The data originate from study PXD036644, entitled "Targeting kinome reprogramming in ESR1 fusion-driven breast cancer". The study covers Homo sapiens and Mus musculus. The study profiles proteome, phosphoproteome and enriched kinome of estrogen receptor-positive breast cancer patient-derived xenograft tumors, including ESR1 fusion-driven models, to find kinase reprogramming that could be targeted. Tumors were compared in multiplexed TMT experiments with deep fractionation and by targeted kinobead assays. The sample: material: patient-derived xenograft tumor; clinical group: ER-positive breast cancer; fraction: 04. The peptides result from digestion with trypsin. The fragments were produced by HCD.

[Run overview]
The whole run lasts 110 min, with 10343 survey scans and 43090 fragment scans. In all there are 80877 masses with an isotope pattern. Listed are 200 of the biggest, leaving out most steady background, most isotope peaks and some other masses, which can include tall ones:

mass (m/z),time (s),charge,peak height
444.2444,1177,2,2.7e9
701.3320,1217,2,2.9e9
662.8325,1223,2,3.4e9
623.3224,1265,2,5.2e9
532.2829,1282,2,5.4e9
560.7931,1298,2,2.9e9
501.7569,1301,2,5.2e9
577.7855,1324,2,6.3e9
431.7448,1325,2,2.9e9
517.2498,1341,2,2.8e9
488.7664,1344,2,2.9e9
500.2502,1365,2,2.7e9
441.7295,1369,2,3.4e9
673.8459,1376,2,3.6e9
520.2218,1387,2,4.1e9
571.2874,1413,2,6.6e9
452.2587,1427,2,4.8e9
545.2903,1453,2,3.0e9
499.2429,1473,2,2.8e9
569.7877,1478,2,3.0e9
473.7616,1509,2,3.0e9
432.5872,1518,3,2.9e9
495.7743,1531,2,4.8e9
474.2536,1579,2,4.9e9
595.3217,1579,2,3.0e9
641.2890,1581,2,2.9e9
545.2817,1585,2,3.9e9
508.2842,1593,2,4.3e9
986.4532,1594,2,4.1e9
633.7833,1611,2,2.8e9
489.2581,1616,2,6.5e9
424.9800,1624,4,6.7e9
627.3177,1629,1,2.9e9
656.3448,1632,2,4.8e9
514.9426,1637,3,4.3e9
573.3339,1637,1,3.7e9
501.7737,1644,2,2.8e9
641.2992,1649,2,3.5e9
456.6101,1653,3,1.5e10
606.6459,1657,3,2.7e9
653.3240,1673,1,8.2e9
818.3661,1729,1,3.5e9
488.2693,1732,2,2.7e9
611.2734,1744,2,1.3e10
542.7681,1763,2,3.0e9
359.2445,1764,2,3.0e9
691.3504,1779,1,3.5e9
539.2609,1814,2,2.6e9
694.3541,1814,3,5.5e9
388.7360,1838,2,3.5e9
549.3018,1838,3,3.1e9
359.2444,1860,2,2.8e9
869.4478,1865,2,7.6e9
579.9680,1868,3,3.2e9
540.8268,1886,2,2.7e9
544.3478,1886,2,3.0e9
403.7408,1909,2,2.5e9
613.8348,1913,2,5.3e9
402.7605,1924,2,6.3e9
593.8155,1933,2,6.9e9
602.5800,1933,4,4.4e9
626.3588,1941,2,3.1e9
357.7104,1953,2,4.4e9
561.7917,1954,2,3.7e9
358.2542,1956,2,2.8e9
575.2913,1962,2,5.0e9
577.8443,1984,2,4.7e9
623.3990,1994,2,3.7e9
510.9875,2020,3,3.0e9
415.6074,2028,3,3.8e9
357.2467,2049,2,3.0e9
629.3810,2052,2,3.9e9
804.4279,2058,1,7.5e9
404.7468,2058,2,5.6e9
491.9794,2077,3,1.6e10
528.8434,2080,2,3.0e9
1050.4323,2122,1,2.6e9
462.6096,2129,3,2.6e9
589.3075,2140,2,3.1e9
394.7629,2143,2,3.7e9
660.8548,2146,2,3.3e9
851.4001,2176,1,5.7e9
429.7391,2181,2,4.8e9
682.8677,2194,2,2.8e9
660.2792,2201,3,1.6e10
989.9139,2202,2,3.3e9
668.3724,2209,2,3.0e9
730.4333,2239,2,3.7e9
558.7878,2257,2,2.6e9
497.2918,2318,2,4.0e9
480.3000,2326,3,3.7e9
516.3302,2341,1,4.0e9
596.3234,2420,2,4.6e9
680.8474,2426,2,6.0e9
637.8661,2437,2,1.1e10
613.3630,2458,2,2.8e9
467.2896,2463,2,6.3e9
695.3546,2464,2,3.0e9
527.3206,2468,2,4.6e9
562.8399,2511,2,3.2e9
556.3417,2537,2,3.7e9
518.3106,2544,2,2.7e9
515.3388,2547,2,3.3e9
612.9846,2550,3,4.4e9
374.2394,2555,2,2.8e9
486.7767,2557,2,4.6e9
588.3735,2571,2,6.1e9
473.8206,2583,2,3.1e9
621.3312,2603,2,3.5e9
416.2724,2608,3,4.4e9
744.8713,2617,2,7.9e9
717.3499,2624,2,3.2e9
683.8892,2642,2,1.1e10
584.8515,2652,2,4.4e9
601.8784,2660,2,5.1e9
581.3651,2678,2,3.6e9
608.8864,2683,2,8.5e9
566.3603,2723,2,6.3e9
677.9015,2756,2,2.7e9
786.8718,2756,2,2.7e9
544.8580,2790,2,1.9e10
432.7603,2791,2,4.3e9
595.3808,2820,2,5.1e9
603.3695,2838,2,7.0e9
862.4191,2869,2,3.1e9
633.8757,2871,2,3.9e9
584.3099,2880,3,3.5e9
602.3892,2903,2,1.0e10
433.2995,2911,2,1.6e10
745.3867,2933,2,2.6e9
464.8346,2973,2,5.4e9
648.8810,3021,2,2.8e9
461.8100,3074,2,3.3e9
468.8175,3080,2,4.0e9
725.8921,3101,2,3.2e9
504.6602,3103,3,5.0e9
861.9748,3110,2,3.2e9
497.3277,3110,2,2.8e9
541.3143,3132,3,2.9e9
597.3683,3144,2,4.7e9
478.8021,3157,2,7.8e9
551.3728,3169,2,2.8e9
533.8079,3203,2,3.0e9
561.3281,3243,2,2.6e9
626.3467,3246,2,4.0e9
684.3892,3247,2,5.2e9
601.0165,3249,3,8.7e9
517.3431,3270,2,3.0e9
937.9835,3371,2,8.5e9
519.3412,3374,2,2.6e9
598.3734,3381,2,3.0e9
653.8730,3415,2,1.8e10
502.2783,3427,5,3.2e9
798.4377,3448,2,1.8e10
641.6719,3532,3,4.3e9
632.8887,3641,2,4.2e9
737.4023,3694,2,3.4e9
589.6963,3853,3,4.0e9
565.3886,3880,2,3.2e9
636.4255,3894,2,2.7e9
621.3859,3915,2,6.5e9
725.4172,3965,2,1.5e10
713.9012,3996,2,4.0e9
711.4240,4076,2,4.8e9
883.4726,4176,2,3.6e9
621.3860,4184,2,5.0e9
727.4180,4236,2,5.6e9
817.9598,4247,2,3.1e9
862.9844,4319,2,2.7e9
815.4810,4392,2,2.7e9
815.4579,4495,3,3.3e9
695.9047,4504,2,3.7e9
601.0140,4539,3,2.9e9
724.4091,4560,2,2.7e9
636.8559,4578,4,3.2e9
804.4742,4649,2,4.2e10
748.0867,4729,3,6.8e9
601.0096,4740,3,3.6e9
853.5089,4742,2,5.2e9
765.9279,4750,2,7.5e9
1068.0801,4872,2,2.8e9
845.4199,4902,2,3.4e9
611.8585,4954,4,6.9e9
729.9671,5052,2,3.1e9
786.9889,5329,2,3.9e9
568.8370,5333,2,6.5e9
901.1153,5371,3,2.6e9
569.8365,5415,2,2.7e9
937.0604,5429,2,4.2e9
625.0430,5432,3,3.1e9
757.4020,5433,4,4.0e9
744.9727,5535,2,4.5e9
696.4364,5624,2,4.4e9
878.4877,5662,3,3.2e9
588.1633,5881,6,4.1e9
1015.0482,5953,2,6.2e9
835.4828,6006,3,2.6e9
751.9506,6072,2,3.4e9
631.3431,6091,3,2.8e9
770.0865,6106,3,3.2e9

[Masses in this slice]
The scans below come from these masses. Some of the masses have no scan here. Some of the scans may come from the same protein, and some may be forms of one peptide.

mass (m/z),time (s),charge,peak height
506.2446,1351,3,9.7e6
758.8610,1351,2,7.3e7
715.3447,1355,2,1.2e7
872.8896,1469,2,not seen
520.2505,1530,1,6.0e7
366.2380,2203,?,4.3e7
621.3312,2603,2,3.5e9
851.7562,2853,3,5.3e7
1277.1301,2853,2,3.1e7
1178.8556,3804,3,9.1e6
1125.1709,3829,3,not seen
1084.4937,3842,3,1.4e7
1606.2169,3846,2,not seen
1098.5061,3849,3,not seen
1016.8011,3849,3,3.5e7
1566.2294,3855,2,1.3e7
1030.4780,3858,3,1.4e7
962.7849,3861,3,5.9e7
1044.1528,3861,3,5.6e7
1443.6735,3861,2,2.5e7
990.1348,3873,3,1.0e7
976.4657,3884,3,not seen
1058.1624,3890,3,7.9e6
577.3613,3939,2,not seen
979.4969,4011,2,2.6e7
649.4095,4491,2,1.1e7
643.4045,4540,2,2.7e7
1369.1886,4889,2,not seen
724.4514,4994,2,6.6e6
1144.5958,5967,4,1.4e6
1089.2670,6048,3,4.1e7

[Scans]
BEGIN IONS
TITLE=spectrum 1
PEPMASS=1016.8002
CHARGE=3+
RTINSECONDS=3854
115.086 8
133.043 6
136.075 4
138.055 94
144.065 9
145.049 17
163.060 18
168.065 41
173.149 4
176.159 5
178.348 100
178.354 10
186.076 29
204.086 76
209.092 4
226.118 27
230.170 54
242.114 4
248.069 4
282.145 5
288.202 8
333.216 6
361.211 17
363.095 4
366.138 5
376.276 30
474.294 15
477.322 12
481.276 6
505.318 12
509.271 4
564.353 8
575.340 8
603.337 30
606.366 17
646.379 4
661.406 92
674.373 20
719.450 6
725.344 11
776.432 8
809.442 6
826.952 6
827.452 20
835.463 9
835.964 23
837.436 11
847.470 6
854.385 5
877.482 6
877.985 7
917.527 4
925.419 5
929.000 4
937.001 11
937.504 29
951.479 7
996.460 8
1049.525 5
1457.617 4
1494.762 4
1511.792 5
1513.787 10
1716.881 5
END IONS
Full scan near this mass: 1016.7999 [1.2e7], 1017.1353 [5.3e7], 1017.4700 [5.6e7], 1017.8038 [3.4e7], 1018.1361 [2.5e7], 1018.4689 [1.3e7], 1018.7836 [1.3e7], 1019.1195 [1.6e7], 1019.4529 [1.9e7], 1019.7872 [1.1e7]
Fragment assignments: 136.075 is immonium Y; 138.055 is HexNAc fragment; 144.065 is HexNAc fragment; 168.065 is HexNAc-2H2O; 186.076 is HexNAc-H2O; 204.086 is HexNAc; 230.170 is intact tag; 333.216 is a1; 361.211 is b1; 366.138 is HexHexNAc; 376.276 is y1; 474.294 is b2; 505.318 is y2; 575.340 is a3; 603.337 is b3; 606.366 is y3; 646.379 is a4; 674.373 is b4; 719.450 is y4; 809.442 is a5; 835.463 is Y0 2+; 837.436 is b5; 937.001 is Y1 2+; 951.479 is b6
Candidate: [TMT6plex]-MLEAYN[Glycan:HexNAc2Hex6]LTEK[TMT6plex]
Probability: 90%

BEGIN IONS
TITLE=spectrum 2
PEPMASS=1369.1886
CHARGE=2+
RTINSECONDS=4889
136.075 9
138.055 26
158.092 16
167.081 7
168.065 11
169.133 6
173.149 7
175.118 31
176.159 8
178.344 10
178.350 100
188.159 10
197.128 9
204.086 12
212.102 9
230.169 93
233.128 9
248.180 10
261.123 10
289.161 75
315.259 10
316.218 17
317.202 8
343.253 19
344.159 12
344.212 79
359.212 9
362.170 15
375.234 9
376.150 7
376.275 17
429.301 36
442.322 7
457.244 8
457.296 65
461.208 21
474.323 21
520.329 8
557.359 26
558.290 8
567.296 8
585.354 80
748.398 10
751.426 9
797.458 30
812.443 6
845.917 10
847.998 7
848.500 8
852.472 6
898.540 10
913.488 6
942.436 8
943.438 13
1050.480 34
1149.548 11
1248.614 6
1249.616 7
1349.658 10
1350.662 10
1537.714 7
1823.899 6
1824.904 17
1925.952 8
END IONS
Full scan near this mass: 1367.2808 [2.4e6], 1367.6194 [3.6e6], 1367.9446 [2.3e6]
Fragment assignments: 136.075 is immonium Y; 158.092 is y1-NH3; 169.133 is internal VP-CO; 175.118 is y1; 197.128 is internal VP; 230.169 is intact tag; 233.128 is internal PY-CO; 261.123 is internal PY; 289.161 is y3; 316.218 is a1; 344.159 is internal TPY-H2O; 344.212 is b1; 362.170 is internal TPY; 429.301 is a2; 457.296 is b2; 461.208 is y5; 557.359 is a3; 585.354 is b3; 1050.480 is y10; 1149.548 is y11; 1248.614 is y12; 1249.616 is y12 iso1; 1349.658 is y13; 1350.662 is y13 iso1; 1823.899 is y17
Candidate: [TMT6plex]-NLQP[Oxidation]DTPYTITVVPVYTEGDGGR
Probability: 60%
Other contenders: [TMT6plex]-NLQPDTP[Oxidation]YTITVVPVYTEGDGGR - 10%

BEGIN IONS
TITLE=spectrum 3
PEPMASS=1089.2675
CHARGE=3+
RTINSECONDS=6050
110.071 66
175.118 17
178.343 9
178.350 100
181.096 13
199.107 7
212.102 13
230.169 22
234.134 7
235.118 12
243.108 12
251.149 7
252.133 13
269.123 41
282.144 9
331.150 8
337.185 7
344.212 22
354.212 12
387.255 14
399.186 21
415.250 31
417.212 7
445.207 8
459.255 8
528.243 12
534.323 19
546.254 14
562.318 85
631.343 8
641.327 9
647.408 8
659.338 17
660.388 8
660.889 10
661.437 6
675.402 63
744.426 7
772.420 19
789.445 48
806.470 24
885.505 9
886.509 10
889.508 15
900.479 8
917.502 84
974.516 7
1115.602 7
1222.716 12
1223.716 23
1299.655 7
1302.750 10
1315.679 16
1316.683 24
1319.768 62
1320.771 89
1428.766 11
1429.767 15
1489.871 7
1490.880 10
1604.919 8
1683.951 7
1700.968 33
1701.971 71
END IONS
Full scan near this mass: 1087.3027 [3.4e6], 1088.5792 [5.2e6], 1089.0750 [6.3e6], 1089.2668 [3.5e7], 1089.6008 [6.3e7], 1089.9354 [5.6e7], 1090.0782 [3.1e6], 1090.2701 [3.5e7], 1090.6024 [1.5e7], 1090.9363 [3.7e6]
Fragment assignments: 110.071 is immonium H; 175.118 is y1; 181.096 is internal PT-H2O; 199.107 is internal PT; 212.102 is internal PN; 230.169 is intact tag; 235.118 is internal HP; 243.108 is internal NQ; 251.149 is internal LH; 269.123 is internal PNG; 282.144 is internal PPS; 344.212 is b1; 387.255 is a2; 399.186 is internal PTAE; 415.250 is b2; 445.207 is internal PPSY; 534.323 is a3; 546.254 is internal PPSYT; 562.318 is b3; 647.408 is a4; 659.338 is internal PPSYTI; 660.388 is y11 2+; 660.889 is y11 2+ iso1; 661.437 is y5; 675.402 is b4; 772.420 is b5-NH3; 789.445 is b5; 889.508 is a6; 900.479 is b6-NH3; 917.502 is b6; 1115.602 is b8; 1222.716 is y10; 1302.750 is y11-NH3; 1315.679 is b10; 1316.683 is b10 iso1; 1319.768 is y11; 1320.771 is y11 iso1; 1428.766 is b11; 1429.767 is b11 iso1; 1489.871 is y13; 1490.880 is y13 iso1; 1683.951 is y15-NH3; 1700.968 is y15
Candidate: [TMT6plex]-NAFINQPTAELHPNGLPPSYTIILLFR
Probability: 99%

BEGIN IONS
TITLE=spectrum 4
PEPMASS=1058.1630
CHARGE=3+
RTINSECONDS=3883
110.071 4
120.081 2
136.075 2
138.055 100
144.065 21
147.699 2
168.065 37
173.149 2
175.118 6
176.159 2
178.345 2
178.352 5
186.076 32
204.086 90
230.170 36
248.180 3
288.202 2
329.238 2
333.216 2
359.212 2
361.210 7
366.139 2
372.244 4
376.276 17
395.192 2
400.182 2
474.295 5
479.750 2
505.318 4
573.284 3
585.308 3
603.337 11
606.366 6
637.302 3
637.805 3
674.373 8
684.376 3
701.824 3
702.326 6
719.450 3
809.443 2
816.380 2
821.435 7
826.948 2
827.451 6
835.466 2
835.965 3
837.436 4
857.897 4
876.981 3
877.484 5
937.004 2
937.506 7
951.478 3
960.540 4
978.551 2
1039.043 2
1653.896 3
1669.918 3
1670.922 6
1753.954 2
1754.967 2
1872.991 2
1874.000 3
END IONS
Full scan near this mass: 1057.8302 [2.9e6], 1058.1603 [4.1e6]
Fragment assignments: 136.075 is immonium Y; 138.055 is HexNAc fragment; 144.065 is HexNAc fragment; 168.065 is HexNAc-2H2O; 186.076 is HexNAc-H2O; 204.086 is HexNAc; 230.170 is intact tag; 333.216 is a1; 361.210 is b1; 366.139 is HexHexNAc; 376.276 is y1; 474.295 is b2; 505.318 is y2; 603.337 is b3; 606.366 is y3; 674.373 is b4; 719.450 is y4; 809.443 is a5; 835.466 is Y0 2+; 835.965 is Y0 2+ iso1; 837.436 is b5; 937.004 is Y1 2+; 937.506 is Y1 2+ iso1; 951.478 is b6; 978.551 is y6-H2O; 1669.918 is Y0; 1670.922 is Y0 iso1; 1872.991 is Y1; 1874.000 is Y1 iso1
Candidate: [TMT6plex]-MLEAYN[Glycan:HexNAc5Hex3]LTEK[TMT6plex] picked at isotope +1
Probability: 90%

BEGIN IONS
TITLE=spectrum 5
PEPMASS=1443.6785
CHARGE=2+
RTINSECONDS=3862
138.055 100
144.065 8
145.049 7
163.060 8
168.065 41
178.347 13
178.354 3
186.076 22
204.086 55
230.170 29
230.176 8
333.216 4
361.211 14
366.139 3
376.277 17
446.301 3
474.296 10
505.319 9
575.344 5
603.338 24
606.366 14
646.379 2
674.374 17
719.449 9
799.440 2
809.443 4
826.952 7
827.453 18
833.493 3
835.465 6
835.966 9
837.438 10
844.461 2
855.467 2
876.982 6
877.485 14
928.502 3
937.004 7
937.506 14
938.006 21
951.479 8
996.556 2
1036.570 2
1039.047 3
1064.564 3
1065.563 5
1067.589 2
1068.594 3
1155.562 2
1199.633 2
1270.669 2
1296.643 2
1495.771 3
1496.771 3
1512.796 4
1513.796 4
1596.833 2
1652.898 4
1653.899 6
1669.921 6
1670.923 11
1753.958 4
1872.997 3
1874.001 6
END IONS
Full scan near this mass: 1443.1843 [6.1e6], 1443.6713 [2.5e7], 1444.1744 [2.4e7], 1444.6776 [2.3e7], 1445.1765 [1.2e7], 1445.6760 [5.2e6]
Fragment assignments: 138.055 is HexNAc fragment; 144.065 is HexNAc fragment; 168.065 is HexNAc-2H2O; 186.076 is HexNAc-H2O; 204.086 is HexNAc; 230.170 is intact tag; 333.216 is a1; 361.211 is b1; 366.139 is HexHexNAc; 376.277 is y1; 446.301 is a2; 474.296 is b2; 505.319 is y2; 575.344 is a3; 603.338 is b3; 606.366 is y3; 646.379 is a4; 674.374 is b4; 719.449 is y4; 809.443 is a5; 833.493 is y5; 835.465 is Y0 2+; 835.966 is Y0 2+ iso1; 837.438 is b5; 937.004 is Y1 2+; 937.506 is Y1 2+ iso1; 938.006 is Y1 2+ iso2; 951.479 is b6; 996.556 is y6; 1036.570 is a7; 1064.564 is b7; 1067.589 is y7; 1068.594 is y7 iso1; 1669.921 is Y0; 1670.923 is Y0 iso1; 1872.997 is Y1
Candidate: [TMT6plex]-MLEAYN[Glycan:HexNAc2Hex5]LTEK[TMT6plex]
Probability: 90%

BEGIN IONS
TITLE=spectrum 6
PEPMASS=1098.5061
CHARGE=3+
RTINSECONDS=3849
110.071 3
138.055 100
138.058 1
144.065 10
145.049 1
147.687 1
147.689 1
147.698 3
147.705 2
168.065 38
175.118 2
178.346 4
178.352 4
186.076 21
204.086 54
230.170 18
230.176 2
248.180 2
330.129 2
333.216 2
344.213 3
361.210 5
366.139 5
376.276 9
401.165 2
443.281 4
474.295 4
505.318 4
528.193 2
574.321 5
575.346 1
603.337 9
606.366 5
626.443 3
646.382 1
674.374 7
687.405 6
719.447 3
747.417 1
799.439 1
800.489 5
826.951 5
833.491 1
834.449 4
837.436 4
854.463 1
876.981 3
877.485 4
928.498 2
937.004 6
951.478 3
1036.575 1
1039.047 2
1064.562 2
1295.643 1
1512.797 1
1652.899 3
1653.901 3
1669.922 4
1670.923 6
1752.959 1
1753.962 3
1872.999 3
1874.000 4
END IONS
Fragment assignments: 138.055 is HexNAc fragment; 144.065 is HexNAc fragment; 168.065 is HexNAc-2H2O; 186.076 is HexNAc-H2O; 204.086 is HexNAc; 230.170 is intact tag; 333.216 is a1; 361.210 is b1; 366.139 is HexHexNAc; 376.276 is y1; 474.295 is b2; 505.318 is y2; 528.193 is Hex2HexNAc; 575.346 is a3; 603.337 is b3; 606.366 is y3; 646.382 is a4; 674.374 is b4; 719.447 is y4; 833.491 is y5; 837.436 is b5; 937.004 is Y1 2+; 951.478 is b6; 1036.575 is a7; 1064.562 is b7; 1669.922 is Y0; 1670.923 is Y0 iso1; 1872.999 is Y1; 1874.000 is Y1 iso1
Candidate: [TMT6plex]-MLEAYN[Glycan:HexNAc4Hex5]LTEK[TMT6plex] picked at isotope +1
Probability: 90%

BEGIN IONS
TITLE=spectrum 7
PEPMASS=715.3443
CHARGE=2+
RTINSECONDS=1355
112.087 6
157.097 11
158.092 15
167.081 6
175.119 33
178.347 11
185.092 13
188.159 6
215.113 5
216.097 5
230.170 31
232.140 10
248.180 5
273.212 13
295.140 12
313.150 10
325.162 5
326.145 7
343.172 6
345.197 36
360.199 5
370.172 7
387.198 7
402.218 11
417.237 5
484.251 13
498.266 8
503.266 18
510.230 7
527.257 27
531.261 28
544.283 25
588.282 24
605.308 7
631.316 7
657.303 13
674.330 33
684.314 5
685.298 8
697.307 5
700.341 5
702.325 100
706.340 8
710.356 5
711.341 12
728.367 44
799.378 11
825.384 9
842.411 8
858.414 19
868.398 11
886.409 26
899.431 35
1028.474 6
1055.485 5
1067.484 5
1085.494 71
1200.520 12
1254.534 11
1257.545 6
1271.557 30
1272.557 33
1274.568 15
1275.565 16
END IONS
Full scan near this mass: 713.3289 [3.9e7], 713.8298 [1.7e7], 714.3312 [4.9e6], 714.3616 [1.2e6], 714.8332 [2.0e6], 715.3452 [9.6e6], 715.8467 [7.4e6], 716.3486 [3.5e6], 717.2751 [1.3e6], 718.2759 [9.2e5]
Fragment assignments: 112.087 is immonium R-NH3; 157.097 is internal PS-CO; 158.092 is y1-NH3; 167.081 is internal PS-H2O; 175.119 is y1; 185.092 is internal PS; 215.113 is y2-NH3; 216.097 is internal SQ; 230.170 is intact tag; 232.140 is y2; 295.140 is internal PSQ-H2O; 313.150 is internal PSQ; 343.172 is y3-NH3; 345.197 is b1; 360.199 is y3; 370.172 is internal PSQG; 402.218 is b2; 503.266 is a3; 527.257 is y5-NH3; 531.261 is b3; 544.283 is y5; 588.282 is b4; 631.316 is y6; 674.330 is a5; 684.314 is b5-H2O; 685.298 is b5-NH3; 702.325 is b5; 706.340 is p-H2O 2+; 710.356 is y7-H2O; 711.341 is y7-NH3; 728.367 is y7; 799.378 is b6; 825.384 is y8-NH3; 842.411 is y8; 858.414 is a7; 868.398 is b7-H2O; 886.409 is b7; 899.431 is y9; 1028.474 is y10; 1067.484 is y11-H2O; 1085.494 is y11
Candidate: [TMT6plex]-DGEGNPSPSQGR
Probability: 99%

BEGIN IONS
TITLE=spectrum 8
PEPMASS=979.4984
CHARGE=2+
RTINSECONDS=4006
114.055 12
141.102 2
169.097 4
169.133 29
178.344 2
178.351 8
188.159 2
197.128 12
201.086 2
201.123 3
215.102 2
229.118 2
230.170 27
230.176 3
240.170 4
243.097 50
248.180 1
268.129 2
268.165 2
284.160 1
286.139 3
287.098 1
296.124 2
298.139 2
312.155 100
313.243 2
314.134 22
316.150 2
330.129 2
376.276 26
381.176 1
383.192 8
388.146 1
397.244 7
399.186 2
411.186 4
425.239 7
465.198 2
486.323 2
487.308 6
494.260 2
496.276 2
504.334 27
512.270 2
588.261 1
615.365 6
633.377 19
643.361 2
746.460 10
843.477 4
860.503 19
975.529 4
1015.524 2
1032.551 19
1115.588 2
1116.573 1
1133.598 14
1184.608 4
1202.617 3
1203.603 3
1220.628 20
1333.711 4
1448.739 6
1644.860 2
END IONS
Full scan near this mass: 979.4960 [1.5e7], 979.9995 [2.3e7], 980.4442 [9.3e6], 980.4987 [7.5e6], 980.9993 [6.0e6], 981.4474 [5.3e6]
Fragment assignments: 114.055 is b1; 141.102 is internal AP-CO; 169.097 is internal AP; 169.133 is internal PV-CO; 197.128 is internal PV; 201.086 is internal EA; 201.123 is internal LS; 215.102 is a2; 229.118 is internal DL; 230.170 is intact tag; 243.097 is b2; 268.165 is internal APV; 286.139 is a3; 287.098 is internal GDN; 296.124 is b3-H2O; 298.139 is internal EAP; 312.155 is internal PVD; 314.134 is b3; 316.150 is internal DLS; 376.276 is y1; 383.192 is a4; 388.146 is internal TGDN; 411.186 is b4; 425.239 is internal PVDL; 486.323 is y2-H2O; 487.308 is y2-NH3; 504.334 is y2; 512.270 is internal PVDLS; 615.365 is y3-H2O; 633.377 is y3; 746.460 is y4; 843.477 is y5-NH3; 860.503 is y5; 975.529 is y6; 1015.524 is y7-NH3; 1032.551 is y7; 1115.588 is y8-H2O; 1116.573 is y8-NH3; 1133.598 is y8; 1202.617 is y9-H2O; 1203.603 is y9-NH3; 1220.628 is y9; 1333.711 is y10; 1448.739 is y11; 1644.860 is y13
Candidate: [Acetyl]-AEAPVDLSTGDNLEQK[TMT6plex]
Probability: 99%

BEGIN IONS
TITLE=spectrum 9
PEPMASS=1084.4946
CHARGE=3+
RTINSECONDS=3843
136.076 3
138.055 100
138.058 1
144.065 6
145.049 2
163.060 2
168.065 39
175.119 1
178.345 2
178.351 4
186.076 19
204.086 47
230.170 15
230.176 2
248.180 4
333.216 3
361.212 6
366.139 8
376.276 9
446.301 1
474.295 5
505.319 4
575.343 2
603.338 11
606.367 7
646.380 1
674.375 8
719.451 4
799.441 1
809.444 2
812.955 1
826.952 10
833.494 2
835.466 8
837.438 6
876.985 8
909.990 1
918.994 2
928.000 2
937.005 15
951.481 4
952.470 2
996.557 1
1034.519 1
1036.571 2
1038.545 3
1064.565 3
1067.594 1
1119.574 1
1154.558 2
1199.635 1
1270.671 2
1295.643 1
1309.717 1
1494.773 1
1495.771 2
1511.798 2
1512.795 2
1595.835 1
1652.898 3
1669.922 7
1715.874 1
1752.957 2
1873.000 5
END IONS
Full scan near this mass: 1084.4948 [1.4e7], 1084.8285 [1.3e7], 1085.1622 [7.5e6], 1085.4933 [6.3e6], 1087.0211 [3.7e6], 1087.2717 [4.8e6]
Fragment assignments: 136.076 is immonium Y; 138.055 is HexNAc fragment; 144.065 is HexNAc fragment; 168.065 is HexNAc-2H2O; 186.076 is HexNAc-H2O; 204.086 is HexNAc; 230.170 is intact tag; 333.216 is a1; 361.212 is b1; 366.139 is HexHexNAc; 376.276 is y1; 446.301 is a2; 474.295 is b2; 505.319 is y2; 575.343 is a3; 603.338 is b3; 606.367 is y3; 646.380 is a4; 674.375 is b4; 719.451 is y4; 809.444 is a5; 833.494 is y5; 835.466 is Y0 2+; 837.438 is b5; 937.005 is Y1 2+; 951.481 is b6; 996.557 is y6; 1036.571 is a7; 1038.545 is Y2 2+; 1064.565 is b7; 1067.594 is y7; 1119.574 is Y3 2+; 1309.717 is y9; 1669.922 is Y0; 1873.000 is Y1
Candidate: [TMT6plex]-MLEAYN[Glycan:HexNAc3Hex6]LTEK[TMT6plex]
Probability: 90%

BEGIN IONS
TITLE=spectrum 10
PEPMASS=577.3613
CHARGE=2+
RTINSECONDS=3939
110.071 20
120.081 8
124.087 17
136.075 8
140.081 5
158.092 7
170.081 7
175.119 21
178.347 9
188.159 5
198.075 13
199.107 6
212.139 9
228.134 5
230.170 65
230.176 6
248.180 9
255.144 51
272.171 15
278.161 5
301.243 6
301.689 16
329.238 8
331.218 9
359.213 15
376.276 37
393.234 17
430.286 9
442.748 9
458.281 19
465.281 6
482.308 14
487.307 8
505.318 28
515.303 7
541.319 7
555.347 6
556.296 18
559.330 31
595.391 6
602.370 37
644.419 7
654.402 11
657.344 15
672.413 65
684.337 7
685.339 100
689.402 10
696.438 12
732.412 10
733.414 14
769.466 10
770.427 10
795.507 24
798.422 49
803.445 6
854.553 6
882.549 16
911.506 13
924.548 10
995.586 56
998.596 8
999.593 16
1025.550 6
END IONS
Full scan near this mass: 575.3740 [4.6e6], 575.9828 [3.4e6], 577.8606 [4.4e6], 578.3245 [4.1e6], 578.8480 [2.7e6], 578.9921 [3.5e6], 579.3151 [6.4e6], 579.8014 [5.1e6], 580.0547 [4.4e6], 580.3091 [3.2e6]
Fragment assignments: 158.092 is y1-NH3; 175.119 is y1; 230.170 is intact tag; 255.144 is y2-NH3; 272.171 is y2; 331.218 is a1; 359.213 is b1; 430.286 is a2; 458.281 is b2; 465.281 is y4-NH3; 482.308 is y4; 541.319 is b3-H2O; 559.330 is b3; 595.391 is y5; 644.419 is a4; 654.402 is b4-H2O; 672.413 is b4; 696.438 is y6; 769.466 is b5; 795.507 is y7; 854.553 is a6; 882.549 is b6
Candidate: [TMT6plex]-EVTLPLPR
Probability: 99%

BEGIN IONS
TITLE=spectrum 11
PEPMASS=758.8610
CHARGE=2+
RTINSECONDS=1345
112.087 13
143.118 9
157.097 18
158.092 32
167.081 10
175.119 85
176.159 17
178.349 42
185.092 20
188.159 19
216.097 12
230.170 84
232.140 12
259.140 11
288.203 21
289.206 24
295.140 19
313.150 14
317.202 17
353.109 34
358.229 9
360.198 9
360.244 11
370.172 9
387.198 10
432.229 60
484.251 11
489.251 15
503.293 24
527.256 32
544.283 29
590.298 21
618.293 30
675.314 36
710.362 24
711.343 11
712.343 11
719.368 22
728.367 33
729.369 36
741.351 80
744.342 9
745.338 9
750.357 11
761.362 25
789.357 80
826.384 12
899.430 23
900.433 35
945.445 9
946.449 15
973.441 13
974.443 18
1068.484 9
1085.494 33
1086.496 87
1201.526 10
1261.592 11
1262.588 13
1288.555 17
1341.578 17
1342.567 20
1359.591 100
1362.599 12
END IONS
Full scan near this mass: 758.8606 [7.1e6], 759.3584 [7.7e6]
Against scan 7, this peptide measures about 87.03 Da heavier. The peaks in common include scan 7's y1, y2, y3, y5, y7, y9 and y11. Shifted by that mass: scan 7's b1 to 432.229 (b2 here), b2 to 489.251 (b3 here), b3 to 618.293 (b4 here), b4 to 675.314 (b5 here), b5 to 789.357 (b6 here).
Fragment assignments: 112.087 is immonium R-NH3; 158.092 is y1-NH3; 175.119 is y1; 230.170 is intact tag; 232.140 is y2; 289.206 is a1; 295.140 is internal PSQ-H2O; 313.150 is internal PSQ; 317.202 is b1; 360.198 is y3; 370.172 is internal PSQG; 432.229 is b2; 489.251 is b3; 527.256 is y5-NH3; 544.283 is y5; 590.298 is a4; 618.293 is b4; 675.314 is b5; 710.362 is y7-H2O; 711.343 is y7-NH3; 728.367 is y7; 761.362 is a6; 789.357 is b6; 899.430 is y9; 945.445 is a8; 973.441 is b8; 1085.494 is y11
Candidate: [TMT6plex]-SDGEGNPSPSQGR
Probability: 99%

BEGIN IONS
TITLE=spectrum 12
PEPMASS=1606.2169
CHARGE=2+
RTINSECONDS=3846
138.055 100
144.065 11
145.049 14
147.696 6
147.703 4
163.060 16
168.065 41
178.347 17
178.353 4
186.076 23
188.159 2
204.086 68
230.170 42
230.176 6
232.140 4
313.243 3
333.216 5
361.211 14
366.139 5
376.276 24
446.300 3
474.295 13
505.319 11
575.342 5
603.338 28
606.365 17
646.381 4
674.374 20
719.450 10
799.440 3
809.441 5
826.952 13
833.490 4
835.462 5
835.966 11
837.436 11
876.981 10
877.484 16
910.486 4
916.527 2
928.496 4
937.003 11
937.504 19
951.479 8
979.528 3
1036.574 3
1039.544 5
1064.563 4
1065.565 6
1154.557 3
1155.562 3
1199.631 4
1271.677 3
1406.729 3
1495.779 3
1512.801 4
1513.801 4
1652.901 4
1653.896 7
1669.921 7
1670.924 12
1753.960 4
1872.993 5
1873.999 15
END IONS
Fragment assignments: 138.055 is HexNAc fragment; 144.065 is HexNAc fragment; 168.065 is HexNAc-2H2O; 186.076 is HexNAc-H2O; 204.086 is HexNAc; 230.170 is intact tag; 333.216 is a1; 361.211 is b1; 366.139 is HexHexNAc; 376.276 is y1; 446.300 is a2; 474.295 is b2; 505.319 is y2; 575.342 is a3; 603.338 is b3; 606.365 is y3; 646.381 is a4; 674.374 is b4; 719.450 is y4; 809.441 is a5; 833.490 is y5; 835.462 is Y0 2+; 837.436 is b5; 937.003 is Y1 2+; 937.504 is Y1 2+ iso1; 951.479 is b6; 979.528 is y6-NH3; 1036.574 is a7; 1064.563 is b7; 1669.921 is Y0; 1670.924 is Y0 iso1; 1872.993 is Y1
Candidate: [TMT6plex]-MLEAYNLTEK[TMT6plex] carrying about 1540 Da of N-glycan of unsettled composition, taking the precursor as the M+1 isotope peak
Probability: 90%

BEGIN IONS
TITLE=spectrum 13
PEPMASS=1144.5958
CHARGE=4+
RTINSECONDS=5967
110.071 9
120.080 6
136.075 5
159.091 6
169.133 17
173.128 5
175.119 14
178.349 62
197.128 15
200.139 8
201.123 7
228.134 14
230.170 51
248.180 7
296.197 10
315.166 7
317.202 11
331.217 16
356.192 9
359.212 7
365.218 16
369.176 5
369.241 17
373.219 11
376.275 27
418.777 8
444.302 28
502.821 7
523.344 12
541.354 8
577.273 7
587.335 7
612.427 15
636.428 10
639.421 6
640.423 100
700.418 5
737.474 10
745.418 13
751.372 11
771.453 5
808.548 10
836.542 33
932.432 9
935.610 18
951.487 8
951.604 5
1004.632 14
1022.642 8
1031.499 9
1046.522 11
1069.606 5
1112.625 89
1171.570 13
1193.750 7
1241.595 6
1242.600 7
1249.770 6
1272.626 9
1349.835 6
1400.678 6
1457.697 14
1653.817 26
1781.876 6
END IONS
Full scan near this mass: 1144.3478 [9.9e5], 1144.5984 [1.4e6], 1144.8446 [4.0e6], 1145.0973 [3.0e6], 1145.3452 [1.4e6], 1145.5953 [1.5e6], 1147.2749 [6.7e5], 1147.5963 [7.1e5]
Fragment assignments: 110.071 is immonium H; 136.075 is immonium Y; 159.091 is immonium W; 169.133 is internal PV-CO; 173.128 is internal SL-CO; 175.119 is y1; 197.128 is internal PV; 200.139 is internal LN-CO; 201.123 is internal SL; 228.134 is internal LN; 230.170 is intact tag; 296.197 is internal VPV; 315.166 is internal SLN; 331.217 is b1; 356.192 is y3-NH3; 369.176 is internal DVGP; 373.219 is y3; 444.302 is b2; 523.344 is b3-H2O; 541.354 is b3; 612.427 is a4; 640.423 is b4; 737.474 is b5; 751.372 is y6; 808.548 is a6; 836.542 is b6; 935.610 is b7; 951.487 is y8; 1004.632 is b8-H2O; 1022.642 is b8; 1171.570 is y10; 1249.770 is b10; 1272.626 is y11; 1400.678 is y13; 1457.697 is y14; 1653.817 is y16; 1781.876 is y17
Candidate: [TMT6plex]-TLPVPVVSLNIYDVGPTTM[Oxidation]HVQWQPVGGATGYTVSYQPTR picked at isotope +1
Probability: 55%
Other contenders: [TMT6plex]-TLPVPVVSLNIYDVGPTTMHVQW[Oxidation]QPVGGATGYTVSYQPTR picked at isotope +1 - 15%; [TMT6plex]-TLPVPVVSLNIYDVGP[Oxidation]TTMHVQWQPVGGATGYTVSYQPTR picked at isotope +1 - 15%; [TMT6plex]-TLPVPVVSLNIYDVGPTTMH[Oxidation]VQWQPVGGATGYTVSYQPTR picked at isotope +1 - 5%

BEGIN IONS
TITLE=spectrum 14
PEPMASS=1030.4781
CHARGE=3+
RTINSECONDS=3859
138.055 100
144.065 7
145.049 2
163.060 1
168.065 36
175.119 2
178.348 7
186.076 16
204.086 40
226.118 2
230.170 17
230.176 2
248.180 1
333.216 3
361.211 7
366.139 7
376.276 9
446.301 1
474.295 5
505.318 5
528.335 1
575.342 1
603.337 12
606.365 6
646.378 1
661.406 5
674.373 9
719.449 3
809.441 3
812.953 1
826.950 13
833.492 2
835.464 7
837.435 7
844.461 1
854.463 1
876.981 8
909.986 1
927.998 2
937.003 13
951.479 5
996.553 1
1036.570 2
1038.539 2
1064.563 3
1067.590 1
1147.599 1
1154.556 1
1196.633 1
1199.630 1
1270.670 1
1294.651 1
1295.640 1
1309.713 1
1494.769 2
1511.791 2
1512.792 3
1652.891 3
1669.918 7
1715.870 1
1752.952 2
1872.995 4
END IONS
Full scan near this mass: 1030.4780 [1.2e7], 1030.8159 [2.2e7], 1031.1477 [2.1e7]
Fragment assignments: 138.055 is HexNAc fragment; 144.065 is HexNAc fragment; 168.065 is HexNAc-2H2O; 186.076 is HexNAc-H2O; 204.086 is HexNAc; 230.170 is intact tag; 333.216 is a1; 361.211 is b1; 366.139 is HexHexNAc; 376.276 is y1; 446.301 is a2; 474.295 is b2; 505.318 is y2; 575.342 is a3; 603.337 is b3; 606.365 is y3; 646.378 is a4; 674.373 is b4; 719.449 is y4; 809.441 is a5; 833.492 is y5; 835.464 is Y0 2+; 837.435 is b5; 937.003 is Y1 2+; 951.479 is b6; 996.553 is y6; 1036.570 is a7; 1038.539 is Y2 2+; 1064.563 is b7; 1067.590 is y7; 1147.599 is b8-H2O; 1196.633 is y8; 1294.651 is b9; 1309.713 is y9; 1669.918 is Y0; 1872.995 is Y1
Candidate: [TMT6plex]-MLEAYN[Glycan:HexNAc3Hex5]LTEK[TMT6plex]
Probability: 90%

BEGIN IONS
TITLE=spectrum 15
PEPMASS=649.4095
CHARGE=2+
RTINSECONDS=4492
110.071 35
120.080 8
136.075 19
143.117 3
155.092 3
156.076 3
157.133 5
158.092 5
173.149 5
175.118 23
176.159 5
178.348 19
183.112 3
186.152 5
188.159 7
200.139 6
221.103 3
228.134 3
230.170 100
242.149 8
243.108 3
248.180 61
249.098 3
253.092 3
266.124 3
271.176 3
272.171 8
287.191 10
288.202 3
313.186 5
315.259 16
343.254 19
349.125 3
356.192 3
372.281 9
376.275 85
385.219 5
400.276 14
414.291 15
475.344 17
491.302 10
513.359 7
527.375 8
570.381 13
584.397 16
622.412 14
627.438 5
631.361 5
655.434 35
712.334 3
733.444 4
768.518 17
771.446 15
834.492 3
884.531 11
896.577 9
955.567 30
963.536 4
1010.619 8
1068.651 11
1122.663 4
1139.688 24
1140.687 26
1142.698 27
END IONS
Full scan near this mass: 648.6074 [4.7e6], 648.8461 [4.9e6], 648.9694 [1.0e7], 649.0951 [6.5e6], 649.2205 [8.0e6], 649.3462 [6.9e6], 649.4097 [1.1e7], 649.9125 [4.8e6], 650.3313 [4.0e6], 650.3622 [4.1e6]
Fragment assignments: 158.092 is y1-NH3; 175.118 is y1; 230.170 is intact tag; 242.149 is internal ALG; 271.176 is y2-NH3; 288.202 is y2; 313.186 is internal ALQ; 315.259 is a1; 343.254 is b1; 356.192 is internal LQN; 385.219 is y3-NH3; 414.291 is b2; 527.375 is b3; 584.397 is b4; 627.438 is a5; 655.434 is b5; 768.518 is b6; 771.446 is y7; 884.531 is y8; 896.577 is b7; 955.567 is y9; 1010.619 is b8
Candidate: [TMT6plex]-LALGALQNIR
Probability: 99%

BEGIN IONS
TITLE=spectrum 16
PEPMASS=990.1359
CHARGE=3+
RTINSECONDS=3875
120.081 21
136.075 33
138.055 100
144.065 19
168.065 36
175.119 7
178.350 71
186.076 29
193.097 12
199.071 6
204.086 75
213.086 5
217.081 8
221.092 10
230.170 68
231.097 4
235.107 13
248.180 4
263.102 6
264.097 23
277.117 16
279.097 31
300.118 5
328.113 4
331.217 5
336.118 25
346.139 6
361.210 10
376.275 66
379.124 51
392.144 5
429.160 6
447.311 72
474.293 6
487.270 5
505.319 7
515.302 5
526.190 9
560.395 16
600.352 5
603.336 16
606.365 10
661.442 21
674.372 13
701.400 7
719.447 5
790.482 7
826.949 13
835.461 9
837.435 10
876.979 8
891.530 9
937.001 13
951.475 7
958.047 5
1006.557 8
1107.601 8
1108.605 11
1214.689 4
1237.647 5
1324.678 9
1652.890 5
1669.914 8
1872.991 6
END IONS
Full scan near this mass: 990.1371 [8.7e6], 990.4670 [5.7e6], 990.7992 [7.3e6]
Fragment assignments: 136.075 is immonium Y; 138.055 is HexNAc fragment; 144.065 is HexNAc fragment; 168.065 is HexNAc-2H2O; 186.076 is HexNAc-H2O; 204.086 is HexNAc; 213.086 is internal TE-H2O; 230.170 is intact tag; 231.097 is internal TE; 235.107 is internal AY; 361.210 is b1; 376.275 is y1; 474.293 is b2; 505.319 is y2; 603.336 is b3; 606.365 is y3; 674.372 is b4; 719.447 is y4; 835.461 is Y0 2+; 837.435 is b5; 937.001 is Y1 2+; 951.475 is b6; 1669.914 is Y0; 1872.991 is Y1
Candidate: [TMT6plex]-MLEAYNLTEK[TMT6plex], glycosylated (about 1298 Da of glycan, composition uncertain)
Probability: 90%

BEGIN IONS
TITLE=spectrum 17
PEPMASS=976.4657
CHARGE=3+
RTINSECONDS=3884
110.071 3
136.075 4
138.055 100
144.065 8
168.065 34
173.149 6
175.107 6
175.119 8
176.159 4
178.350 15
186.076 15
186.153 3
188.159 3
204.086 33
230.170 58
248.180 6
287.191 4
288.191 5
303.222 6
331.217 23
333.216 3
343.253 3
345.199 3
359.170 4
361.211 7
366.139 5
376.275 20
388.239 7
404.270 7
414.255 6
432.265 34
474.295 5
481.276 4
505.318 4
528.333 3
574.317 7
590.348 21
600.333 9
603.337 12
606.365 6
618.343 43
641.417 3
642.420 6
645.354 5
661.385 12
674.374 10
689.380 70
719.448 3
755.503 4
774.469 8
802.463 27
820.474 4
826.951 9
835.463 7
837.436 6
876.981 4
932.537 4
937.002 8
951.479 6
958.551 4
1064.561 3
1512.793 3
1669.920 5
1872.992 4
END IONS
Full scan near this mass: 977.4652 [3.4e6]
Fragment assignments: 136.075 is immonium Y; 138.055 is HexNAc fragment; 144.065 is HexNAc fragment; 168.065 is HexNAc-2H2O; 186.076 is HexNAc-H2O; 204.086 is HexNAc; 230.170 is intact tag; 333.216 is a1; 361.211 is b1; 366.139 is HexHexNAc; 376.275 is y1; 474.295 is b2; 505.318 is y2; 603.337 is b3; 606.365 is y3; 674.374 is b4; 719.448 is y4; 835.463 is Y0 2+; 837.436 is b5; 937.002 is Y1 2+; 951.479 is b6; 1064.561 is b7; 1669.920 is Y0; 1872.992 is Y1
Candidate: [TMT6plex]-MLEAYN[Glycan:HexNAc3Hex4]LTEK[TMT6plex]
Probability: 90%

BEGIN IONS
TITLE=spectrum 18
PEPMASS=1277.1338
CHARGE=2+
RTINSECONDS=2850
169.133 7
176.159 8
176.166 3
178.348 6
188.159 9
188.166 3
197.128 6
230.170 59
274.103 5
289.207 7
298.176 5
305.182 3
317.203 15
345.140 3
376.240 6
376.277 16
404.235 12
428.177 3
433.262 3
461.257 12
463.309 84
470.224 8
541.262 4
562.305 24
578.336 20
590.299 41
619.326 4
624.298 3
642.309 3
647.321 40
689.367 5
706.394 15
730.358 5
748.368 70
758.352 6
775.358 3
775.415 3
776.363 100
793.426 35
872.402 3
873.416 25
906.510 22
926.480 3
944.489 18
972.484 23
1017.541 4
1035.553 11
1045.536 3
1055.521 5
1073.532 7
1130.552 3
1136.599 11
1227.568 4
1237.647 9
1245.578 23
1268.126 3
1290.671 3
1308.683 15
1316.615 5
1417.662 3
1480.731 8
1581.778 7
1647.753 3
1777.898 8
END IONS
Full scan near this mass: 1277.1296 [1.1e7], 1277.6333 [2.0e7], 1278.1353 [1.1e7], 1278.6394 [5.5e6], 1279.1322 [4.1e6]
Fragment assignments: 169.133 is internal PV-CO; 197.128 is internal PV; 230.170 is intact tag; 274.103 is internal SGE; 289.207 is a1; 298.176 is internal PVT; 317.203 is b1; 345.140 is internal TGDA; 376.240 is a2; 376.277 is y1; 404.235 is b2; 433.262 is a3; 461.257 is b3; 463.309 is y2; 470.224 is internal PVTGD; 541.262 is internal PVTGDA; 562.305 is a4; 578.336 is y3; 590.299 is b4; 619.326 is a5; 647.321 is b5; 689.367 is y4-NH3; 706.394 is y4; 748.368 is a6; 758.352 is b6-H2O; 775.415 is y5-H2O; 776.363 is b6; 793.426 is y5; 873.416 is b7; 906.510 is y6; 944.489 is a8; 972.484 is b8; 1017.541 is y7-H2O; 1035.553 is y7; 1045.536 is a9; 1055.521 is b9-H2O; 1073.532 is b9; 1130.552 is b10; 1136.599 is y8; 1227.568 is b11-H2O; 1237.647 is y9; 1245.578 is b11; 1268.126 is p-H2O 2+; 1290.671 is y10-H2O; 1308.683 is y10; 1316.615 is b12; 1417.662 is b13; 1480.731 is y12; 1581.778 is y13; 1647.753 is b15; 1777.898 is y15
Candidate: [TMT6plex]-SSGEGEPVTGDATTELSQDSK[TMT6plex]
Probability: 99%

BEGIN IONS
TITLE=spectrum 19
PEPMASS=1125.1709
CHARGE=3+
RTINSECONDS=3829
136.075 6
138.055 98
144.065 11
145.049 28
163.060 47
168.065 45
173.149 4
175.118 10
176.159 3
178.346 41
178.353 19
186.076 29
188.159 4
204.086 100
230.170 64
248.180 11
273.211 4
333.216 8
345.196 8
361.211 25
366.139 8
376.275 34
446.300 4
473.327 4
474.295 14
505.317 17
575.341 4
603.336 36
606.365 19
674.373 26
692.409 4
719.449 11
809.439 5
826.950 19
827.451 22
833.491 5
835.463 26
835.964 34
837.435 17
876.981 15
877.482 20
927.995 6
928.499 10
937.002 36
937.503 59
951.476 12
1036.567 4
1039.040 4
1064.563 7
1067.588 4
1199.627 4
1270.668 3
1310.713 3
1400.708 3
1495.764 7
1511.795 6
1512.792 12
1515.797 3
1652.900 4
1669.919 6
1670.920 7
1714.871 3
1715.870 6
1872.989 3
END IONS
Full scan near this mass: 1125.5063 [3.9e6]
Fragment assignments: 136.075 is immonium Y; 138.055 is HexNAc fragment; 144.065 is HexNAc fragment; 168.065 is HexNAc-2H2O; 186.076 is HexNAc-H2O; 204.086 is HexNAc; 230.170 is intact tag; 333.216 is a1; 361.211 is b1; 366.139 is HexHexNAc; 376.275 is y1; 446.300 is a2; 474.295 is b2; 505.317 is y2; 575.341 is a3; 603.336 is b3; 606.365 is y3; 674.373 is b4; 719.449 is y4; 809.439 is a5; 833.491 is y5; 835.463 is Y0 2+; 835.964 is Y0 2+ iso1; 837.435 is b5; 937.002 is Y1 2+; 937.503 is Y1 2+ iso1; 951.476 is b6; 1036.567 is a7; 1064.563 is b7; 1067.588 is y7; 1669.919 is Y0; 1670.920 is Y0 iso1; 1872.989 is Y1
Candidate: [TMT6plex]-MLEAYN[Glycan:HexNAc2Hex8]LTEK[TMT6plex] picked at isotope +1
Probability: 90%

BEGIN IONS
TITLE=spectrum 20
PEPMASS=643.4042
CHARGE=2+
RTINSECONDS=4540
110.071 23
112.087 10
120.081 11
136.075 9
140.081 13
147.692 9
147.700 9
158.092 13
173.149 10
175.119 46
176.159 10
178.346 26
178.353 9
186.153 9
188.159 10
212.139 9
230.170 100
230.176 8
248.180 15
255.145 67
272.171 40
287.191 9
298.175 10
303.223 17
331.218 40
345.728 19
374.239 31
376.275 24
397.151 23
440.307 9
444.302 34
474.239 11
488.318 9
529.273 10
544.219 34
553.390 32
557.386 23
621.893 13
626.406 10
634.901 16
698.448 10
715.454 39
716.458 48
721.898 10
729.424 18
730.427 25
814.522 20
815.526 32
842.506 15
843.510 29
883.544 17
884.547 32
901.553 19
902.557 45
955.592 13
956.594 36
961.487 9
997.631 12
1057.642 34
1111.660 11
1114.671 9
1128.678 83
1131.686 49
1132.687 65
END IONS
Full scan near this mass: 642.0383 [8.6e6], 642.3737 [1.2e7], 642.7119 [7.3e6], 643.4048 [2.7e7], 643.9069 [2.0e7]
Fragment assignments: 112.087 is immonium R-NH3; 158.092 is y1-NH3; 175.119 is y1; 230.170 is intact tag; 255.145 is y2-NH3; 272.171 is y2; 298.175 is internal SLP; 303.223 is a1; 331.218 is b1; 444.302 is b2; 557.386 is b3; 626.406 is b4-H2O; 715.454 is b5; 729.424 is y7; 814.522 is b6; 842.506 is y8; 883.544 is b7-H2O; 901.553 is b7; 955.592 is y9
Candidate: [TMT6plex]-TLLSAVSLPR
Probability: 99%

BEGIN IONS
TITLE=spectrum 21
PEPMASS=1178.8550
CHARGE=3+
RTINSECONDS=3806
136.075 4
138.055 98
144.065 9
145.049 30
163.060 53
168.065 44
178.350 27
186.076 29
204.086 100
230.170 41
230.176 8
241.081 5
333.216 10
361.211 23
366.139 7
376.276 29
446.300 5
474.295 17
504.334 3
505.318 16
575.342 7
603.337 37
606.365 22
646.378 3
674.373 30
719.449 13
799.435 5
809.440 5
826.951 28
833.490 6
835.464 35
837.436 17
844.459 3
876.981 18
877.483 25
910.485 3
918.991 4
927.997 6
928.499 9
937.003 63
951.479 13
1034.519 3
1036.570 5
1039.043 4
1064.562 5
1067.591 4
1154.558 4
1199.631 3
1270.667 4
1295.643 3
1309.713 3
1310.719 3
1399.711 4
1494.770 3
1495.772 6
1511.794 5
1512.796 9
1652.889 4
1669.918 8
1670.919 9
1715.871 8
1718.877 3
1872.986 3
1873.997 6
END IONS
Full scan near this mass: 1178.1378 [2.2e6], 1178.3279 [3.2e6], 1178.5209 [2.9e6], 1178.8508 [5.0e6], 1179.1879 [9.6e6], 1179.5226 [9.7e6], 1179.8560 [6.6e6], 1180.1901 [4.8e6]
Fragment assignments: 136.075 is immonium Y; 138.055 is HexNAc fragment; 144.065 is HexNAc fragment; 168.065 is HexNAc-2H2O; 186.076 is HexNAc-H2O; 204.086 is HexNAc; 230.170 is intact tag; 333.216 is a1; 361.211 is b1; 366.139 is HexHexNAc; 376.276 is y1; 446.300 is a2; 474.295 is b2; 505.318 is y2; 575.342 is a3; 603.337 is b3; 606.365 is y3; 646.378 is a4; 674.373 is b4; 719.449 is y4; 809.440 is a5; 833.490 is y5; 835.464 is Y0 2+; 837.436 is b5; 937.003 is Y1 2+; 951.479 is b6; 1036.570 is a7; 1064.562 is b7; 1067.591 is y7; 1309.713 is y9; 1310.719 is y9 iso1; 1669.918 is Y0; 1670.919 is Y0 iso1; 1872.986 is Y1; 1873.997 is Y1 iso1
Candidate: [TMT6plex]-MLEAYN[Glycan:HexNAc2Hex9]LTEK[TMT6plex]
Probability: 90%

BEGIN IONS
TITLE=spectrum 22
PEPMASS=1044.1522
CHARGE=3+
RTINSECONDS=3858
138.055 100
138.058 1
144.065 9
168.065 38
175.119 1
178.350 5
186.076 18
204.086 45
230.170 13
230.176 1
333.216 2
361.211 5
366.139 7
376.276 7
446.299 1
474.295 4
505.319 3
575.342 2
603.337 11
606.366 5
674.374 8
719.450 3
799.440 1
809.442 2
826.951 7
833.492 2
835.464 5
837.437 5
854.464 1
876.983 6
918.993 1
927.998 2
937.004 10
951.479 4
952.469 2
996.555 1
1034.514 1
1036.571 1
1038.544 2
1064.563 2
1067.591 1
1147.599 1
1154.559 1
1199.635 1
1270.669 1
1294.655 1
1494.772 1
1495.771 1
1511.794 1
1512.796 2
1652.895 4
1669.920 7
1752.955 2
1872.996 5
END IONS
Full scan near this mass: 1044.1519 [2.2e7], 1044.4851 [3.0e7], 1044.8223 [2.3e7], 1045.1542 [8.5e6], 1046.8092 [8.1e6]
Fragment assignments: 138.055 is HexNAc fragment; 144.065 is HexNAc fragment; 168.065 is HexNAc-2H2O; 186.076 is HexNAc-H2O; 204.086 is HexNAc; 230.170 is intact tag; 333.216 is a1; 361.211 is b1; 366.139 is HexHexNAc; 376.276 is y1; 446.299 is a2; 474.295 is b2; 505.319 is y2; 575.342 is a3; 603.337 is b3; 606.366 is y3; 674.374 is b4; 719.450 is y4; 809.442 is a5; 833.492 is y5; 835.464 is Y0 2+; 837.437 is b5; 937.004 is Y1 2+; 951.479 is b6; 996.555 is y6; 1036.571 is a7; 1038.544 is Y2 2+; 1064.563 is b7; 1067.591 is y7; 1147.599 is b8-H2O; 1294.655 is b9; 1669.920 is Y0; 1872.996 is Y1
Candidate: [TMT6plex]-MLEAYN[Glycan:HexNAc4Hex4]LTEK[TMT6plex]
Probability: 90%

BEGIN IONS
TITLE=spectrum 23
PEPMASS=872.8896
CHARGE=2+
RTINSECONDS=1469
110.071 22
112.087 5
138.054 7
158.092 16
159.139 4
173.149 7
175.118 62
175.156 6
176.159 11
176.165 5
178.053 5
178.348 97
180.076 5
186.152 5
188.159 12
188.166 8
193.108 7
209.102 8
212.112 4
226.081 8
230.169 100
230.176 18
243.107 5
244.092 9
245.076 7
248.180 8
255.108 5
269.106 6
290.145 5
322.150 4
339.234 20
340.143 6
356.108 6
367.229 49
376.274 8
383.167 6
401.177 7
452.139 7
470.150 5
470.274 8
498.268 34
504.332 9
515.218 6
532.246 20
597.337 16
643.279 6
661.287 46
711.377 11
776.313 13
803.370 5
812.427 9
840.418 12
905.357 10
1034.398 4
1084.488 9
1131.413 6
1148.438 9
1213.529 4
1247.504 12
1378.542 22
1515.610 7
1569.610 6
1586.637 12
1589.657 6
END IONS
Fragment assignments: 110.071 is immonium H; 112.087 is immonium R-NH3; 158.092 is y1-NH3; 175.118 is y1; 226.081 is internal NE-H2O; 230.169 is intact tag; 243.107 is internal NQ; 244.092 is internal NE; 245.076 is internal ED; 290.145 is y2; 339.234 is a1; 367.229 is b1; 401.177 is y3-NH3; 470.274 is a2; 498.268 is b2; 515.218 is y4-NH3; 532.246 is y4; 597.337 is b3; 643.279 is y5-H2O; 661.287 is y5; 711.377 is b4; 776.313 is y6; 812.427 is a5; 840.418 is b5; 905.357 is y7; 1034.398 is y8; 1084.488 is b7; 1131.413 is y9-NH3; 1148.438 is y9; 1213.529 is b8; 1247.504 is y10; 1378.542 is y11
Candidate: [TMT6plex]-HMVNEEDENQDR
Probability: 99%

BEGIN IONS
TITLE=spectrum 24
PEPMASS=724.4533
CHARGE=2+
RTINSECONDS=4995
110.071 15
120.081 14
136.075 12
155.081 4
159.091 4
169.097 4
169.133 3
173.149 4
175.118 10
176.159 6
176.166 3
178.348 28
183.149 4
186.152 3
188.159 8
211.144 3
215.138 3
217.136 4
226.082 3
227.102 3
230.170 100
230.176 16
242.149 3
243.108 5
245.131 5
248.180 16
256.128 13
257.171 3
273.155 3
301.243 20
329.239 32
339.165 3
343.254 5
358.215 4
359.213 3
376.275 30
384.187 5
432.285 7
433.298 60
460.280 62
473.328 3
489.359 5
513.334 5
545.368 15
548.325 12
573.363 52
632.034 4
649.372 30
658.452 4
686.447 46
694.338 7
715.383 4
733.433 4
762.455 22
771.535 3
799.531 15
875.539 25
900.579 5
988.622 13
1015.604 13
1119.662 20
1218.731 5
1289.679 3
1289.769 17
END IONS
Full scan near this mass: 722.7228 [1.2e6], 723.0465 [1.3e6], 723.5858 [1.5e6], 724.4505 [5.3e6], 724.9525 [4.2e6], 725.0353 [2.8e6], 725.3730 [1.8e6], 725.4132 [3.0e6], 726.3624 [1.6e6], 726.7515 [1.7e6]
Fragment assignments: 215.138 is internal IT; 217.136 is internal MI-CO; 230.170 is intact tag; 245.131 is internal MI; 301.243 is a1; 329.239 is b1; 358.215 is internal MIL; 376.275 is y1; 432.285 is a2; 433.298 is y2; 460.280 is b2; 545.368 is a3; 548.325 is y3; 573.363 is b3; 649.372 is y4; 658.452 is a4; 686.447 is b4; 762.455 is y5; 771.535 is a5; 799.531 is b5; 875.539 is y6; 900.579 is b6; 988.622 is y7; 1015.604 is b7; 1119.662 is y8
Candidate: [TMT6plex]-VMILITDGK[TMT6plex]
Probability: 99%

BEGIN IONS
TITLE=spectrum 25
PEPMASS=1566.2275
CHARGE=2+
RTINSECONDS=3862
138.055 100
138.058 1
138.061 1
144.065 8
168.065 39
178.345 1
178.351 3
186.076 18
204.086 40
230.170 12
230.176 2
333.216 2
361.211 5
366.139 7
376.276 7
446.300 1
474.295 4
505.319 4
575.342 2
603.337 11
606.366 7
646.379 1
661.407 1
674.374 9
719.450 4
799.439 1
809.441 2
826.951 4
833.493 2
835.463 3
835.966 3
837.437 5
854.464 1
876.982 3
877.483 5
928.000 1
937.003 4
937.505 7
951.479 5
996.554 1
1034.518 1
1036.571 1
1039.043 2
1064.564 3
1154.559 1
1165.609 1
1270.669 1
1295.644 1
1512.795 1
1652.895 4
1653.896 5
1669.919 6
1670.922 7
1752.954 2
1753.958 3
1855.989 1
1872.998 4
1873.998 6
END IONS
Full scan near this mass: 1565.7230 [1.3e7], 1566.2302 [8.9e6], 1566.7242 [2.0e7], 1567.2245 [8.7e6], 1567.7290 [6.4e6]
Fragment assignments: 138.055 is HexNAc fragment; 144.065 is HexNAc fragment; 168.065 is HexNAc-2H2O; 186.076 is HexNAc-H2O; 204.086 is HexNAc; 230.170 is intact tag; 333.216 is a1; 361.211 is b1; 366.139 is HexHexNAc; 376.276 is y1; 446.300 is a2; 474.295 is b2; 505.319 is y2; 575.342 is a3; 603.337 is b3; 606.366 is y3; 646.379 is a4; 674.374 is b4; 719.450 is y4; 809.441 is a5; 833.493 is y5; 835.463 is Y0 2+; 835.966 is Y0 2+ iso1; 837.437 is b5; 937.003 is Y1 2+; 937.505 is Y1 2+ iso1; 951.479 is b6; 996.554 is y6; 1036.571 is a7; 1064.564 is b7; 1165.609 is b8; 1669.919 is Y0; 1670.922 is Y0 iso1; 1872.998 is Y1; 1873.998 is Y1 iso1
Candidate: [TMT6plex]-MLEAYN[Glycan:HexNAc4Hex4]LTEK[TMT6plex] picked at isotope +1
Probability: 90%

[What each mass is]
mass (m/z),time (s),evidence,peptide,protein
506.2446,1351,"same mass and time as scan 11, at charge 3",[TMT6plex]-SDGEGNPSPSQGR,Col12a1
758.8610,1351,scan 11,[TMT6plex]-SDGEGNPSPSQGR,Col12a1
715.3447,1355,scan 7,[TMT6plex]-DGEGNPSPSQGR,Col12a1
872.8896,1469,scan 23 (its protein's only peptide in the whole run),[TMT6plex]-HMVNEEDENQDR,Nexn (rests on one peptide)
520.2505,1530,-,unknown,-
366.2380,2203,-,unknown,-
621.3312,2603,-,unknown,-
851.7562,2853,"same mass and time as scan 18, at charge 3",[TMT6plex]-SSGEGEPVTGDATTELSQDSK[TMT6plex],Col12a1
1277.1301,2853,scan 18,[TMT6plex]-SSGEGEPVTGDATTELSQDSK[TMT6plex],Col12a1
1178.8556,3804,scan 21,[TMT6plex]-MLEAYN[Glycan:HexNAc2Hex9]LTEK[TMT6plex],Col12a1
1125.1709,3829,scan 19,[TMT6plex]-MLEAYN[Glycan:HexNAc2Hex8]LTEK[TMT6plex] picked at isotope +1,Col12a1
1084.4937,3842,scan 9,[TMT6plex]-MLEAYN[Glycan:HexNAc3Hex6]LTEK[TMT6plex],Col12a1
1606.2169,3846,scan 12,"[TMT6plex]-MLEAYNLTEK[TMT6plex] plus an N-glycan near 1540 Da; its composition is open, taking the precursor as the M+1 isotope peak",Col12a1
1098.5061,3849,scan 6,[TMT6plex]-MLEAYN[Glycan:HexNAc4Hex5]LTEK[TMT6plex] picked at isotope +1,Col12a1
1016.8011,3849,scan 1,[TMT6plex]-MLEAYN[Glycan:HexNAc2Hex6]LTEK[TMT6plex],Col12a1
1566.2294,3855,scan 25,[TMT6plex]-MLEAYN[Glycan:HexNAc4Hex4]LTEK[TMT6plex] picked at isotope +1,Col12a1
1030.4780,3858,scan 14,[TMT6plex]-MLEAYN[Glycan:HexNAc3Hex5]LTEK[TMT6plex],Col12a1
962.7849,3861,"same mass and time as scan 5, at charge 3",[TMT6plex]-MLEAYN[Glycan:HexNAc2Hex5]LTEK[TMT6plex],Col12a1
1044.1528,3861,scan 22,[TMT6plex]-MLEAYN[Glycan:HexNAc4Hex4]LTEK[TMT6plex],Col12a1
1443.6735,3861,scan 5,[TMT6plex]-MLEAYN[Glycan:HexNAc2Hex5]LTEK[TMT6plex],Col12a1
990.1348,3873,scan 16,[TMT6plex]-MLEAYNLTEK[TMT6plex] plus an N-glycan near 1298 Da; its composition is open,Col12a1
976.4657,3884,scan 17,[TMT6plex]-MLEAYN[Glycan:HexNAc3Hex4]LTEK[TMT6plex],Col12a1
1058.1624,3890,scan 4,[TMT6plex]-MLEAYN[Glycan:HexNAc5Hex3]LTEK[TMT6plex] picked at isotope +1,Col12a1
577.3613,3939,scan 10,[TMT6plex]-EVTLPLPR,Col12a1
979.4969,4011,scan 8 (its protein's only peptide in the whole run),[Acetyl]-AEAPVDLSTGDNLEQK[TMT6plex],Zbp1 (rests on one peptide)
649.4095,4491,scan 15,[TMT6plex]-LALGALQNIR,Col12a1
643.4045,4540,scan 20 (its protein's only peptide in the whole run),[TMT6plex]-TLLSAVSLPR,NOC4L (rests on one peptide)
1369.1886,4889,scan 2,[TMT6plex]-NLQP[Oxidation]DTPYTITVVPVYTEGDGGR (uncertain),"Col12a1, if the peptide is right"
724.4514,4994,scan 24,[TMT6plex]-VMILITDGK[TMT6plex],Col12a1
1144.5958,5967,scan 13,[TMT6plex]-TLPVPVVSLNIYDVGPTTM[Oxidation]HVQWQPVGGATGYTVSYQPTR picked at isotope +1 (site uncertain),Col12a1
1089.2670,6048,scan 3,[TMT6plex]-NAFINQPTAELHPNGLPPSYTIILLFR,Col12a1

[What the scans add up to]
- Scans 1, 3, 4, 5, 6, 7, 9, 10, 11, 12, 13, 14, 15, 16, 17, 18, 19, 21, 22, 24 and 25: 9 peptides of Collagen alpha-1(XII) chain (Col12a1, Q60847, Mus musculus). These scans cover residues 544-552, 980-1000, 1472-1511, 1561-1568, 2011-2023, 2388-2397, 2525-2534 and 2560-2586 of its 3120 residues. Scan 2 may belong here too.